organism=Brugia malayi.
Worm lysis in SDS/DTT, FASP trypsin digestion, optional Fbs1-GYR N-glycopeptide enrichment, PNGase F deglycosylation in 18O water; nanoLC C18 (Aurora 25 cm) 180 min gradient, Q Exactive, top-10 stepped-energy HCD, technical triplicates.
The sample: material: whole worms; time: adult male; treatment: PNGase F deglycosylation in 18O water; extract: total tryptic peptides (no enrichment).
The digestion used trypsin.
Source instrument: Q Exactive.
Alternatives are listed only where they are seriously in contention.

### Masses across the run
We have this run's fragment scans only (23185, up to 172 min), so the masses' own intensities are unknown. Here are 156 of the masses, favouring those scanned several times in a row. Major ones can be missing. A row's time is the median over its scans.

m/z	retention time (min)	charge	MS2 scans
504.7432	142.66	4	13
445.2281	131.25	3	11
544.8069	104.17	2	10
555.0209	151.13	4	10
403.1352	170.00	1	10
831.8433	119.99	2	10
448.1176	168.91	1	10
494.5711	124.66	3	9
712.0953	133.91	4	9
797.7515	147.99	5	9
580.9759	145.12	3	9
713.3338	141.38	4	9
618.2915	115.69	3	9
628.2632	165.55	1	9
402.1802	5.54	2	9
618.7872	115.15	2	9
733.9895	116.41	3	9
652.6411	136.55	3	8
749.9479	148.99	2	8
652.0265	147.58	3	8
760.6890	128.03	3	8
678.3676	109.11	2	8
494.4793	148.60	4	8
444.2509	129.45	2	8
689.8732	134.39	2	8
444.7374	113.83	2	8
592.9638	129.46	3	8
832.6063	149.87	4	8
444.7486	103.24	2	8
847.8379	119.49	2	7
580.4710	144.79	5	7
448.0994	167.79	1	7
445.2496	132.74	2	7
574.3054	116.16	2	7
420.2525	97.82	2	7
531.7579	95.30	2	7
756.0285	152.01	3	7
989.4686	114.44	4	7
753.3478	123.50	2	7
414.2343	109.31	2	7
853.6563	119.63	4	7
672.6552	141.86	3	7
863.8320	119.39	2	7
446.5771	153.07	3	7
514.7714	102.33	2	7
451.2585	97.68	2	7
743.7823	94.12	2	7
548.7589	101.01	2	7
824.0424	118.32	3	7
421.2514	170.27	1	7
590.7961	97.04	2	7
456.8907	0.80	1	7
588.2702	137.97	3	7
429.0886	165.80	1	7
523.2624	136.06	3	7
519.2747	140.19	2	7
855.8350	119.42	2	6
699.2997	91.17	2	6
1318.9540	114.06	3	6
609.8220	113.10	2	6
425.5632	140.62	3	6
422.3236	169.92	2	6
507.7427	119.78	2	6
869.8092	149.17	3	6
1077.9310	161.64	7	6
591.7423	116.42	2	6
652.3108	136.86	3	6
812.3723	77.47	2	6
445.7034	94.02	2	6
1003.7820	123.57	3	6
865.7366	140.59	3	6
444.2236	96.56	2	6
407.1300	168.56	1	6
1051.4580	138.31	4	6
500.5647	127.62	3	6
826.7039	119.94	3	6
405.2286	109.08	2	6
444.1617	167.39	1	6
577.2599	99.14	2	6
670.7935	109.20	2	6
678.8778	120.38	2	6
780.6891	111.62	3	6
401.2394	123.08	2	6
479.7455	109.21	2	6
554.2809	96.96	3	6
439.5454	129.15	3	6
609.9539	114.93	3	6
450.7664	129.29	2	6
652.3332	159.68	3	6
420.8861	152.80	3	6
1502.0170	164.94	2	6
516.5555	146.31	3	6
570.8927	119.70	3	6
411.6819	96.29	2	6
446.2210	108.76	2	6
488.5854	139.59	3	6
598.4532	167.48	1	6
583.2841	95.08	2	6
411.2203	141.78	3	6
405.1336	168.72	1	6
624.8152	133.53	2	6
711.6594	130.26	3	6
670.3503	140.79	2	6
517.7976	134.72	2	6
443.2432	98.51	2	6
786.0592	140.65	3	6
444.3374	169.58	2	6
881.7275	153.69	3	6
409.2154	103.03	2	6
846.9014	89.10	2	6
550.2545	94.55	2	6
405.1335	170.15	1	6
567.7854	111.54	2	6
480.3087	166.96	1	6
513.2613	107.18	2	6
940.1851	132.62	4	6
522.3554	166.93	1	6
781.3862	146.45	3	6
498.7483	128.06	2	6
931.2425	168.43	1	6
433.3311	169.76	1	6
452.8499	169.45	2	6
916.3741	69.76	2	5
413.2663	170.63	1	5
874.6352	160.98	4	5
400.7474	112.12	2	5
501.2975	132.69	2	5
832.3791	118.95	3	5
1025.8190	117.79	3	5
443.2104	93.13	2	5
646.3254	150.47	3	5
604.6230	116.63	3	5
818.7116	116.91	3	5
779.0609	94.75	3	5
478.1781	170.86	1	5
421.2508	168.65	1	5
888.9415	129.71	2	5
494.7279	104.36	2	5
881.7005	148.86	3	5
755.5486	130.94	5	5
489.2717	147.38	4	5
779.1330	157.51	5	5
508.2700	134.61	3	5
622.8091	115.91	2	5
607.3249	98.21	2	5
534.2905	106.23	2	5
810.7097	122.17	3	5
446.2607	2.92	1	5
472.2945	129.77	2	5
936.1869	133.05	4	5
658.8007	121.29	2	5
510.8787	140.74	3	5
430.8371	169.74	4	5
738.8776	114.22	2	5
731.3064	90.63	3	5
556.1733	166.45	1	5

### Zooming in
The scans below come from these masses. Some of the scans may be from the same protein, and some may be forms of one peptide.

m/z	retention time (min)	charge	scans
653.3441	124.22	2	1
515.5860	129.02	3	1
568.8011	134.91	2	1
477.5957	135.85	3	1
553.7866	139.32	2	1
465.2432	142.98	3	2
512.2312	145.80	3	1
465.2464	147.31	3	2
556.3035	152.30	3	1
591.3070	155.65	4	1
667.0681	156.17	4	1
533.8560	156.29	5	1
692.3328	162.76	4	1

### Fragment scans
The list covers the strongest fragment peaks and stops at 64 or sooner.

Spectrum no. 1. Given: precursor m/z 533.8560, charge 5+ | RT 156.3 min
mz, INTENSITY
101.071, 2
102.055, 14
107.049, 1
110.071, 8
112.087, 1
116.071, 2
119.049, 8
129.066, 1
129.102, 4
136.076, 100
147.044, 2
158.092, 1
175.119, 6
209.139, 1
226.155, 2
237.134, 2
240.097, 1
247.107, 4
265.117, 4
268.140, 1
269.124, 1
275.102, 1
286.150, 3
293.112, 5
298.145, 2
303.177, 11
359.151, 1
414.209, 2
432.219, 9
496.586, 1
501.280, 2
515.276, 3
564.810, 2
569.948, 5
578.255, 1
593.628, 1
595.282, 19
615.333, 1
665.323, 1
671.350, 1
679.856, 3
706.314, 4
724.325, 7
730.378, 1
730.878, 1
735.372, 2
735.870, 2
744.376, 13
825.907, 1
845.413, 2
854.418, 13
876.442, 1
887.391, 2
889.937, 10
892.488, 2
Candidates, best first: {"KPTTVEHVHVTEEYGAYEYEQR": "high, 99%"}
Fragment matches:
  136.076 immonium Y
  595.282 y4
  102.055 immonium E
  854.418 b15 2+
  744.376 b13 2+
  303.177 y2
  889.937 b16 2+
  432.219 y3
  110.071 immonium H
  724.325 y5
  175.119 y1
  569.948 b15 3+
  293.112 internal EY
  265.117 internal EY-CO
  706.314 y5-H2O
  515.276 b9 2+
  679.856 b12 2+
  286.150 y2-NH3
  298.145 y4 2+
  892.488 b8
  226.155 b2
  735.870 b13-NH3 2+
  564.810 b10 2+
  845.413 b15-H2O 2+
  414.209 y3-H2O
  887.391 y6
  735.372 b13-H2O 2+
  101.071 immonium Q
  237.134 internal HV
  496.586 b13 3+
  129.066 internal GA
  593.628 b16 3+
  209.139 internal HV-CO
  158.092 y1-NH3
  615.333 b11 2+
  275.102 internal EY-H2O
  825.907 b14 2+
  112.087 immonium R-NH3
  665.323 internal PTTVEH
  578.255 y4-NH3

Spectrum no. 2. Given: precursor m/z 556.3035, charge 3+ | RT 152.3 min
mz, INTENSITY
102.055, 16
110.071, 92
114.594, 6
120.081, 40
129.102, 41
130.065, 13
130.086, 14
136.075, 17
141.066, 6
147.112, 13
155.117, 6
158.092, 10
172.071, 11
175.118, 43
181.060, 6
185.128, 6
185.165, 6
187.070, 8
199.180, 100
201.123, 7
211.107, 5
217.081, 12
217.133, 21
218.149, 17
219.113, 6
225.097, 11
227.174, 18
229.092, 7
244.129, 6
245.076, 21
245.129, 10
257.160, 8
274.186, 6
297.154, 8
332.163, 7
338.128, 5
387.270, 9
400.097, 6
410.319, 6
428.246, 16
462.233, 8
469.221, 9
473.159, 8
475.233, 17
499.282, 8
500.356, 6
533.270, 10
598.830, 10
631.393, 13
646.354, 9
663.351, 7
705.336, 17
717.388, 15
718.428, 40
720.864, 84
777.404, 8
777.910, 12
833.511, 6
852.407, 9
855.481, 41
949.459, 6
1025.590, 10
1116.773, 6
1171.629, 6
Candidates, best first: {"LIDEGNGIHSMIIVR": "high, 99%"}
Fragment matches:
  199.180 a2
  110.071 immonium H
  720.864 y13 2+
  175.118 y1
  855.481 y7
  718.428 y6
  245.076 internal DE
  227.174 b2
  102.055 immonium E
  428.246 y7 2+
  631.393 y5
  217.081 internal DE-CO
  777.910 y14 2+ isotope
  225.097 internal HS
  172.071 internal GN
  245.129 internal MI
  598.830 y11 2+
  158.092 y1-NH3
  1025.590 y9
  387.270 y3
  469.221 internal IHSM
  257.160 y2-NH3
  777.404 y14 2+
  187.070 internal EG
  663.351 y12 2+
  229.092 internal GNG
  332.163 internal SMI
  500.356 y4
  274.186 y2

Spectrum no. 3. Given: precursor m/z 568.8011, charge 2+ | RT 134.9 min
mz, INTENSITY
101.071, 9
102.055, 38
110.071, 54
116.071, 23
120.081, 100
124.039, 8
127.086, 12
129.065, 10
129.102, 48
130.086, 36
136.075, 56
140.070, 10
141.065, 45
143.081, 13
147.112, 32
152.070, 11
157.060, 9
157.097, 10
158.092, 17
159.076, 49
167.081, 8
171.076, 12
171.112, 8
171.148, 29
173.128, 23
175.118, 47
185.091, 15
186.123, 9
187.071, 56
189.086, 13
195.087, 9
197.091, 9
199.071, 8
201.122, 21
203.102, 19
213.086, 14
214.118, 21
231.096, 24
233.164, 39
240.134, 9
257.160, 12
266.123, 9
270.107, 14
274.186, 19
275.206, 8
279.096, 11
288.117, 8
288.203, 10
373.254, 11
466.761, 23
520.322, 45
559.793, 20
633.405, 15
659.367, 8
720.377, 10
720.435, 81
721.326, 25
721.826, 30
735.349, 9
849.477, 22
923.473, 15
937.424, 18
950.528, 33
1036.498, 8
Candidates, best first: {"GETESLFVVR": "high, 99%"}
Fragment matches:
  120.081 immonium F
  720.435 y6
  187.071 b2
  159.076 a2
  175.118 y1
  520.322 y4
  102.055 immonium E
  950.528 y8
  466.761 y8-H2O 2+
  849.477 y7
  559.793 p-H2O 2+
  274.186 y2
  158.092 y1-NH3
  633.405 y5
  270.107 b3-H2O
  257.160 y2-NH3
  373.254 y3
  288.117 b3

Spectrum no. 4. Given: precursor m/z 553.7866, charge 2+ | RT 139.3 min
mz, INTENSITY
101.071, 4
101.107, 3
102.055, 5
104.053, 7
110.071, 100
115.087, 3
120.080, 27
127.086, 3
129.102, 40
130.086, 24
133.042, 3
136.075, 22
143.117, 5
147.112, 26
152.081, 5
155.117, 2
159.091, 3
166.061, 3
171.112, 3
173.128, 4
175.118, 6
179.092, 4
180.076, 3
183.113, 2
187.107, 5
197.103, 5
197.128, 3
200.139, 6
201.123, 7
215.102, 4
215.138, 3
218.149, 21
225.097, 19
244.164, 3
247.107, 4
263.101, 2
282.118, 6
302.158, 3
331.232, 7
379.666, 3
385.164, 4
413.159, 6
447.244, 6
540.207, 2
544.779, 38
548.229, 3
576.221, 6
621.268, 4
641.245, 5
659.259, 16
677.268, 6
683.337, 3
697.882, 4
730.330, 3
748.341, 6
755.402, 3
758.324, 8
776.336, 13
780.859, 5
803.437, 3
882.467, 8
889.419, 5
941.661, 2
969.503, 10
Candidates, best first: {"HSGMYTVIAK": "high, 99%"}
Fragment matches:
  110.071 immonium H
  129.102 y1-H2O
  544.779 p-H2O 2+
  147.112 y1
  130.086 y1-NH3
  136.075 immonium Y
  218.149 y2
  225.097 b2
  659.259 b6-H2O
  776.336 b7
  969.503 y9
  758.324 b7-H2O
  882.467 y8
  201.123 y2-NH3
  331.232 y3
  104.053 immonium M
  200.139 y2-H2O
  413.159 b4
  282.118 b3
  748.341 a7
  677.268 b6
  576.221 b5
  197.103 a2
  889.419 b8
  385.164 a4
  101.107 immonium K
  548.229 a5
  379.666 b7-H2O 2+

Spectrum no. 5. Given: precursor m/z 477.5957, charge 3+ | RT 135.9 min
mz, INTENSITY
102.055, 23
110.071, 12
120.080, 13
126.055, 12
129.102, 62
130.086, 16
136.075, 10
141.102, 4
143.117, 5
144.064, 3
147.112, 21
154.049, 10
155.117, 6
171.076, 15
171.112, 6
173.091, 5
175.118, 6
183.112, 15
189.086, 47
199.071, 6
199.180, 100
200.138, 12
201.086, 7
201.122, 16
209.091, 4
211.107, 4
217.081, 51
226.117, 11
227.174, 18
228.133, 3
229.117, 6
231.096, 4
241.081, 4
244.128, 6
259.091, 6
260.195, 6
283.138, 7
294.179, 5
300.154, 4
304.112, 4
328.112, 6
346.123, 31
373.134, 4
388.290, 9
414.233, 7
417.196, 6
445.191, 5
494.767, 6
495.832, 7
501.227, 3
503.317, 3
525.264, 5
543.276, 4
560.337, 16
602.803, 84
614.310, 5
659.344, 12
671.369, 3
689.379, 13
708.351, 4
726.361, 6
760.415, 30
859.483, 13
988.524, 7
Candidates, best first: {"LISEEVAEGDKLK": "high, 99%"}
Fragment matches:
  199.180 a2
  602.803 y11 2+
  129.102 y1-H2O
  217.081 internal SE
  189.086 internal SE-CO
  346.123 internal SEE
  760.415 y7
  102.055 immonium E
  147.112 y1
  227.174 b2
  201.122 internal IS
  560.337 y5
  130.086 y1-NH3
  183.112 internal IS-H2O
  859.483 y8
  689.379 y6
  659.344 y12 2+
  388.290 y3
  201.086 internal AE
  988.524 y9
  414.233 internal GDKL
  199.071 internal SE-H2O
  259.091 internal EE
  494.767 y9 2+
  260.195 y2
  328.112 internal SEE-H2O
  244.128 internal DK
  171.112 internal VA
  229.117 internal EV
  143.117 internal VA-CO
  445.191 internal SEEV
  173.091 internal AE-CO
  211.107 internal EV-H2O
  231.096 internal EE-CO
  241.081 internal EE-H2O
  300.154 internal EVA
  373.134 internal AEGD
  503.317 y4

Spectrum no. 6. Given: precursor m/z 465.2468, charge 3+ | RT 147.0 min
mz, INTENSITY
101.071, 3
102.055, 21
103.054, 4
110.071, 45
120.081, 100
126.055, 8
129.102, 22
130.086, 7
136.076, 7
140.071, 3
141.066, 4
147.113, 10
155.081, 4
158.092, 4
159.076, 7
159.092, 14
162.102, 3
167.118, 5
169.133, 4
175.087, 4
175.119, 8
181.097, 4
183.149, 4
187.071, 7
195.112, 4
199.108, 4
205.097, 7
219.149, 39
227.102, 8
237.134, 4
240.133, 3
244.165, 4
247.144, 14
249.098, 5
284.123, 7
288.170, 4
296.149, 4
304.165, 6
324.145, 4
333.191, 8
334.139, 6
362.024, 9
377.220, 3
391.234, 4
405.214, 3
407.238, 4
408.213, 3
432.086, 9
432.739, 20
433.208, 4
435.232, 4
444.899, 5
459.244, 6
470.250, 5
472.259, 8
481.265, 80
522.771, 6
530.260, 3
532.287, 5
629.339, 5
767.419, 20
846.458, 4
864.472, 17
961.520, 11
Candidates, best first: {"VFGEPPPTVHWK": "high, 99%"}
Fragment matches:
  120.081 immonium F
  481.265 y8 2+
  110.071 immonium H
  219.149 a2
  129.102 y1-H2O
  102.055 immonium E
  432.739 y7 2+
  767.419 y6
  864.472 y7
  159.092 immonium W
  247.144 b2
  961.520 y8
  147.113 y1
  227.102 internal EP
  472.259 y8-H2O 2+
  333.191 y2
  130.086 y1-NH3
  159.076 internal GE-CO
  187.071 internal GE
  284.123 internal GEP
  205.097 internal FG
  334.139 internal FGE
  459.244 p-H2O 3+
  304.165 b3
  167.118 internal PP-CO
  629.339 internal PPPTVH
  470.250 y3
  532.287 internal PPTVH
  181.097 internal PT-H2O
  195.112 internal PP
  324.145 internal HW
  237.134 internal VH
  435.232 internal PTVH
  199.108 internal PT
  296.149 internal HW-CO
  846.458 y7-H2O
  433.208 b4
  405.214 a4
  530.260 b5

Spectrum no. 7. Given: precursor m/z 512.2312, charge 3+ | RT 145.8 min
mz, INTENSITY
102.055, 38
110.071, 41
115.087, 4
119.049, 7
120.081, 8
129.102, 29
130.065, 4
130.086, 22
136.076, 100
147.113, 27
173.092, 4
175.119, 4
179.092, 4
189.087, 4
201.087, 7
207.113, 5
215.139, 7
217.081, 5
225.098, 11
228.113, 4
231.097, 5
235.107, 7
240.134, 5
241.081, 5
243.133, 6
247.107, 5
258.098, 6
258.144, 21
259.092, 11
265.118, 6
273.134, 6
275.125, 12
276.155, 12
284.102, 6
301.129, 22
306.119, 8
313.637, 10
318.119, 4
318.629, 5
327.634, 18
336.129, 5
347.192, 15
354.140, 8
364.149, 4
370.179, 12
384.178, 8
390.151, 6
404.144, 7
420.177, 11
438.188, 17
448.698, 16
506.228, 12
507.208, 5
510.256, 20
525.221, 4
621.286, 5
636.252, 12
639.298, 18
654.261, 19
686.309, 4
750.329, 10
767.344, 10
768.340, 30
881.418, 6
Candidates, best first: {"YHHSEIEEYAEK": "high, 99%"}
Fragment matches:
  136.076 immonium Y
  110.071 immonium H
  102.055 immonium E
  768.340 y6
  129.102 y1-H2O
  147.113 y1
  301.129 b2
  130.086 y1-NH3
  258.144 y2-H2O
  510.256 y4
  654.261 b5
  327.634 b5 2+
  639.298 y5
  438.188 b3
  448.698 b7 2+
  347.192 y3
  276.155 y2
  275.125 internal HH
  636.252 b5-H2O
  506.228 p-H2O 3+
  225.098 internal HS
  259.092 internal EE
  420.177 b3-H2O
  767.344 b6
  750.329 y6-H2O
  354.140 internal HSE
  384.178 b6 2+
  201.087 internal AE
  235.107 internal YA
  215.139 internal EI-CO
  273.134 a2
  881.418 y7
  243.133 internal EI
  318.629 b5-H2O 2+
  207.113 internal YA-CO
  217.081 internal SE
  336.129 internal HSE-H2O
  507.208 b4-H2O
  241.081 internal EE-H2O
  621.286 y5-H2O
  231.097 internal EE-CO
  173.092 internal AE-CO
  525.221 b4
  364.149 internal EYA
  686.309 y11 2+
  189.087 internal SE-CO

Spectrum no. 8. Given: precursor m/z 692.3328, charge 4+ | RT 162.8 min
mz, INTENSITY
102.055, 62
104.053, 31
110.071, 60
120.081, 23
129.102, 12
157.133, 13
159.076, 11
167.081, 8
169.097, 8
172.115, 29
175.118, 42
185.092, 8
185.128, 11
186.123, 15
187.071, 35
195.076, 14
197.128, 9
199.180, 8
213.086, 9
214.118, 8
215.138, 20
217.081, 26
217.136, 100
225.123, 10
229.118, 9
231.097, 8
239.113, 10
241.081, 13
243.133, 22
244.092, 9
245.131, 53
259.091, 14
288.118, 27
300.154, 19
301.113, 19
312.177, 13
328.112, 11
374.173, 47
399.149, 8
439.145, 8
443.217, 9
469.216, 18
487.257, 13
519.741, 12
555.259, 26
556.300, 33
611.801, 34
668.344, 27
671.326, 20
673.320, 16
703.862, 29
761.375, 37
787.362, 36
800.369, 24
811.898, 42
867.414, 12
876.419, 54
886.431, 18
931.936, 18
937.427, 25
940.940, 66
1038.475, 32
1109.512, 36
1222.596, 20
Candidates, best first: {"MLELGENVEETDALLATHEDLMHR": "high, 99%"}
Fragment matches:
  217.136 a2
  940.940 y16 2+
  102.055 immonium E
  110.071 immonium H
  876.419 y15 2+
  245.131 b2
  374.173 b3
  811.898 y14 2+
  175.118 y1
  761.375 y13 2+
  1109.512 y9
  787.362 b7
  187.071 internal GE
  611.801 y10 2+
  556.300 y4
  1038.475 y8
  104.053 immonium M
  703.862 y12 2+
  288.118 internal TDA
  668.344 y11 2+
  217.081 internal TD
  555.259 y9 2+
  937.427 y7
  800.369 y6
  243.133 internal LE
  1222.596 y10
  215.138 internal LE-CO
  671.326 y5
  301.113 internal GEN
  300.154 internal ELG
  886.431 b8
  931.936 y16-H2O 2+
  469.216 y7 2+
  673.320 b6
  186.123 internal NV-CO
  259.091 internal EE
  157.133 internal AL-CO
  312.177 y2
  487.257 b4
  241.081 internal EE-H2O
  519.741 y8 2+
  867.414 y15-H2O 2+
  159.076 internal GE-CO
  185.128 internal AL
  225.123 internal LE-H2O
  239.113 internal TH
  244.092 internal EN
  229.118 internal VE
  443.217 y3
  213.086 internal ET-H2O
  231.097 internal ET
  214.118 internal NV

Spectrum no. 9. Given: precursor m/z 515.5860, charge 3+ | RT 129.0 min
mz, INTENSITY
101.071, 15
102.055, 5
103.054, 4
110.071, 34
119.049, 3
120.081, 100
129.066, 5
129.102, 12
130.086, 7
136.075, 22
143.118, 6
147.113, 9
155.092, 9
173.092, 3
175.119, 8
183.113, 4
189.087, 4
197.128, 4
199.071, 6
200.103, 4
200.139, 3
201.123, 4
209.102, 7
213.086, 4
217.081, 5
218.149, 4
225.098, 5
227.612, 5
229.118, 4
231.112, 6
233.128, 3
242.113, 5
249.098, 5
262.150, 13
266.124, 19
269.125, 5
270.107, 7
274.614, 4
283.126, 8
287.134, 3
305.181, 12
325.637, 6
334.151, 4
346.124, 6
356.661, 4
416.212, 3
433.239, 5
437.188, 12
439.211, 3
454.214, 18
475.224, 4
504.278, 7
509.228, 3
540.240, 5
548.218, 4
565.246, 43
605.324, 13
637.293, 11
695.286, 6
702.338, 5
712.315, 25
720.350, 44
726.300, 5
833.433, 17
Candidates, best first: {"HQGNQFIDTAQSAK": "high, 99%"}
Fragment matches:
  120.081 immonium F
  720.350 y7
  565.246 b5
  110.071 immonium H
  712.315 b6
  266.124 b2
  833.433 y8
  101.071 immonium Q
  605.324 y6
  437.188 b4
  129.102 y1-H2O
  305.181 y3
  147.113 y1
  283.126 b5 2+
  130.086 y1-NH3
  504.278 y5
  695.286 b6-NH3
  199.071 internal DT-H2O
  433.239 y4
  269.125 internal AQS-H2O
  217.081 internal DT
  702.338 y7-H2O
  249.098 b2-NH3
  189.087 internal DT-CO
  229.118 internal ID
  200.103 internal AQ
  218.149 y2
  356.661 b6 2+
  548.218 b5-NH3
  201.123 y2-NH3
  274.614 b5-NH3 2+
  416.212 y4-NH3
  173.092 internal TA
  200.139 y2-H2O
  287.134 internal AQS

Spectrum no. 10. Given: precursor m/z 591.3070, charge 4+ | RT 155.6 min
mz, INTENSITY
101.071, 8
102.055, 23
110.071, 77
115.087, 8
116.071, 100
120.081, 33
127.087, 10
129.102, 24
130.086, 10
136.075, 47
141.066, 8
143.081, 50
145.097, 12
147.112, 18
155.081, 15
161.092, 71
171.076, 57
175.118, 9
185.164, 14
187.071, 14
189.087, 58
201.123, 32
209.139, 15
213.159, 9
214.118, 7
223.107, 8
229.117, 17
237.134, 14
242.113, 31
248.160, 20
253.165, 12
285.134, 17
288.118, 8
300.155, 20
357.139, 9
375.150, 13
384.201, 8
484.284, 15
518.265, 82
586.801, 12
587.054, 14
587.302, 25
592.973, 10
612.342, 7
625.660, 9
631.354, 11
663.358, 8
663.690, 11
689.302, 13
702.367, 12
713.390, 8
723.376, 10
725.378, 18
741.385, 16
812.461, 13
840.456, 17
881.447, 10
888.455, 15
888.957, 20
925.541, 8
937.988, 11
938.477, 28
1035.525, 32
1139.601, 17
Candidates, best first: {"STADLVIRPTGSEPGSYFHVTK": "high, 99%"}
Fragment matches:
  116.071 y2-NH3 2+
  518.265 y9 2+
  110.071 immonium H
  161.092 a2
  189.087 b2
  171.076 b2-H2O
  136.075 immonium Y
  120.081 immonium F
  1035.525 y9
  201.123 internal VT
  242.113 b3-H2O
  938.477 y8
  587.302 b6
  129.102 y1-H2O
  102.055 immonium E
  888.957 y16 2+ isotope
  248.160 y2
  300.155 internal ADL
  725.378 y20 3+
  147.112 y1
  229.117 internal DL
  285.134 internal FH
  741.385 b15 2+
  209.139 internal HV-CO
  155.081 internal PG
  888.455 y16 2+
  484.284 y4
  587.054 p-NH3 4+
  185.164 internal LV-CO
  187.071 internal AD
  237.134 internal HV
  375.150 b4
  689.302 internal PGSYFH
  586.801 p-H2O 4+
  631.354 y5
  663.690 y18 3+ isotope
  937.988 y17 2+
  881.447 y7
  127.087 internal PG-CO
  130.086 y1-NH3
  357.139 b4-H2O
  625.660 y17 3+
  213.159 internal LV
  663.358 y18 3+
  288.118 internal TAD
  384.201 internal FHV

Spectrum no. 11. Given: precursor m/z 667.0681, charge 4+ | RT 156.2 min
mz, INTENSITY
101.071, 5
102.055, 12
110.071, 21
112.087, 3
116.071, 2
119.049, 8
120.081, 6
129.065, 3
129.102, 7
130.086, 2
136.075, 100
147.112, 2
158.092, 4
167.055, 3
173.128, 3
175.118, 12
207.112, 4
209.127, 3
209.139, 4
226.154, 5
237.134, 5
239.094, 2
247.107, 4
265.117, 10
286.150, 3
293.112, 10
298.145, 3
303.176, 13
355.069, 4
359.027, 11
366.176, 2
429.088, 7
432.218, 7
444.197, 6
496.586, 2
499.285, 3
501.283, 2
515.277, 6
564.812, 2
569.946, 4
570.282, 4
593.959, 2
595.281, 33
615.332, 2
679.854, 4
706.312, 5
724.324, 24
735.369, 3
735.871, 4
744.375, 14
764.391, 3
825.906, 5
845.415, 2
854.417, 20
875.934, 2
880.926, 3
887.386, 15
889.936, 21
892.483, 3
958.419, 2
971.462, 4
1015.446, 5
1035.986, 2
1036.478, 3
The same neutral mass as scan 1, in a different charge state and at about the same time. Shared peaks include that scan's b16 2+, y1, y2, y3, y4, y4 2+, y5 and y6.
Candidates, best first: {"KPTTVEHVHVTEEYGAYEYEQR": "high, 99%"}
Fragment matches:
  136.075 immonium Y
  595.281 y4
  724.324 y5
  110.071 immonium H
  889.936 b16 2+
  854.417 b15 2+
  887.386 y6
  744.375 b13 2+
  303.176 y2
  102.055 immonium E
  175.118 y1
  293.112 internal EY
  265.117 internal EY-CO
  432.218 y3
  444.197 y6 2+
  515.277 b9 2+
  237.134 internal HV
  706.312 y5-H2O
  226.154 b2
  101.071 immonium Q
  825.906 b14 2+
  1015.446 y8
  209.139 internal HV-CO
  971.462 b17 2+
  570.282 b15 3+ isotope
  679.854 b12 2+
  158.092 y1-NH3
  735.871 b13-H2O 2+ isotope
  569.946 b15 3+
  892.483 b8
  880.926 b16-H2O 2+
  286.150 y2-NH3
  735.369 b13-H2O 2+
  112.087 immonium R-NH3
  129.065 internal GA
  298.145 y4 2+
  209.127 b2-NH3
  845.415 b15-H2O 2+
  496.586 b13 3+
  615.332 b11 2+
  366.176 internal VEH
  564.812 b10 2+
  1035.986 b18 2+
  958.419 y7

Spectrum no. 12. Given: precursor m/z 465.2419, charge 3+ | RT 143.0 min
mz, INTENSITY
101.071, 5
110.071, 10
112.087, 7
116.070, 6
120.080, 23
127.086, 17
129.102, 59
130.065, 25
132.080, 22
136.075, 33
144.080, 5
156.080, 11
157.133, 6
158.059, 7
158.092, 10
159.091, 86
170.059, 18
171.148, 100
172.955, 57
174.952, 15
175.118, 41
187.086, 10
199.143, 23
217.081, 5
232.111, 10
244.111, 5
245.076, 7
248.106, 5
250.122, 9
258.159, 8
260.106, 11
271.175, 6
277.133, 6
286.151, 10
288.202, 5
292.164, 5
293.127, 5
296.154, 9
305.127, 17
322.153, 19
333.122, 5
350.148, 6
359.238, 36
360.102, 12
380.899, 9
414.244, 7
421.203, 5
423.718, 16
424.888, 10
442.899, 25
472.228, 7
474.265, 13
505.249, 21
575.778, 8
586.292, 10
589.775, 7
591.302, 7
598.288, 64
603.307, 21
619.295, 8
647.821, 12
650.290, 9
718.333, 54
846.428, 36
Candidates, best first: {"VVWYKDEDAIR": "high, 99%"}
Fragment matches:
  171.148 a2
  159.091 immonium W
  598.288 y9 2+
  718.333 y6
  175.118 y1
  359.238 y3
  846.428 y7
  136.075 immonium Y
  199.143 b2
  505.249 y8 2+
  603.307 y5
  322.153 internal WY-CO
  423.718 y7 2+
  474.265 y4
  360.102 internal DED
  647.821 y10 2+
  158.092 y1-NH3
  286.151 internal VW
  258.159 internal VW-CO
  245.076 internal DE
  589.775 y9-NH3 2+
  112.087 immonium R-NH3
  271.175 y2-NH3
  350.148 internal WY
  292.164 internal YK
  217.081 internal DE-CO
  288.202 y2

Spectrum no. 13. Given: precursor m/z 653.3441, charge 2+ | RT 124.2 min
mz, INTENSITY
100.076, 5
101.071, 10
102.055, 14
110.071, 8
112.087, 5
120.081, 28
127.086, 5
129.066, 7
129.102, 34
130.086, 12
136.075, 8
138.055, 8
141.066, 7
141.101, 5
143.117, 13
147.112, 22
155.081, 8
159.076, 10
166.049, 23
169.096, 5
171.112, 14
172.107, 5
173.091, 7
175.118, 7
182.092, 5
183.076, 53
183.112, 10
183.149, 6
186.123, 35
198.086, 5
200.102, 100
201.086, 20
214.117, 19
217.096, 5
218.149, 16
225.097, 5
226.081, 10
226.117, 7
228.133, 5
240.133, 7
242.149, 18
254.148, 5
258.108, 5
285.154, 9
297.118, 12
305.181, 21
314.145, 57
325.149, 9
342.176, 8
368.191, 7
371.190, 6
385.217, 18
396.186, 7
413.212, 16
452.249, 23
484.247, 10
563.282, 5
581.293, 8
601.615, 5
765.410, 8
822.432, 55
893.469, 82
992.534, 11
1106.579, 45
Candidates, best first: {"AQNVAGLAEFSAK": "high, 99%"}
Fragment matches:
  200.102 b2
  893.469 y9
  314.145 b3
  822.432 y8
  183.076 b2-NH3
  1106.579 y11
  186.123 internal NV-CO
  129.102 y1-H2O
  120.081 immonium F
  452.249 y4
  147.112 y1
  305.181 y3
  201.086 internal AE
  214.117 internal NV
  242.149 internal AGL
  385.217 a4
  413.212 b4
  218.149 y2
  171.112 internal VA
  102.055 immonium E
  143.117 internal VA-CO
  297.118 b3-NH3
  130.086 y1-NH3
  992.534 y10
  484.247 b5
  101.071 immonium Q
  159.076 internal SA
  285.154 internal NVA
  342.176 internal QNV
  581.293 y5
  765.410 y7
  129.066 internal AG
  396.186 b4-NH3
  173.091 internal AE-CO
  141.066 internal SA-H2O
  371.190 internal GLAE
  172.107 a2
  228.133 internal VAG
  182.092 b2-H2O
  563.282 y5-H2O

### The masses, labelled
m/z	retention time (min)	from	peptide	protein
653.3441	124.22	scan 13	AQNVAGLAEFSAK	Bm3485 (A0A0H5SAF4)
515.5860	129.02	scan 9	HQGNQFIDTAQSAK	Bm3485 (A0A0H5SAF4)
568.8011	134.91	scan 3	GETESLFVVR	Bm3485 (A0A0H5SAF4)
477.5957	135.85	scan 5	LISEEVAEGDKLK	Bm3485 (A0A0H5SAF4)
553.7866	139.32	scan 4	HSGMYTVIAK	Bm3485 (A0A0H5SAF4)
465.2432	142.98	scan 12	VVWYKDEDAIR	Bm3485 (A0A0H5SAF4)
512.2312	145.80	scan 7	YHHSEIEEYAEK	Bm3485 (A0A0H5SAF4)
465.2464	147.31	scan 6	VFGEPPPTVHWK	Bm3485 (A0A0H5SAF4)
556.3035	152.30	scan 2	LIDEGNGIHSMIIVR	Bm3485 (A0A0H5SAF4)
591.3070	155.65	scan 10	STADLVIRPTGSEPGSYFHVTK	Bm3485 (A0A0H5SAF4)
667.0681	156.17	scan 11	KPTTVEHVHVTEEYGAYEYEQR	Bm3485 (A0A0H5SAF4)
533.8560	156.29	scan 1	KPTTVEHVHVTEEYGAYEYEQR	Bm3485 (A0A0H5SAF4)
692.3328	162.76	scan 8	MLELGENVEETDALLATHEDLMHR	Bm3485 (A0A0H5SAF4)

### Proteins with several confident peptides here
- Scans 1, 2, 3, 4, 5, 6, 7, 8, 9, 10, 11, 12 and 13: 12 peptides of Bm3485 (Bm3485, A0A0H5SAF4). These scans cover residues 51-74, 572-585, 817-829, 879-889, 986-997, 1029-1038, 1094-1105, 1200-1209, 1216-1237, 1414-1426, 1456-1470 and 1492-1513 of its 1541 residues.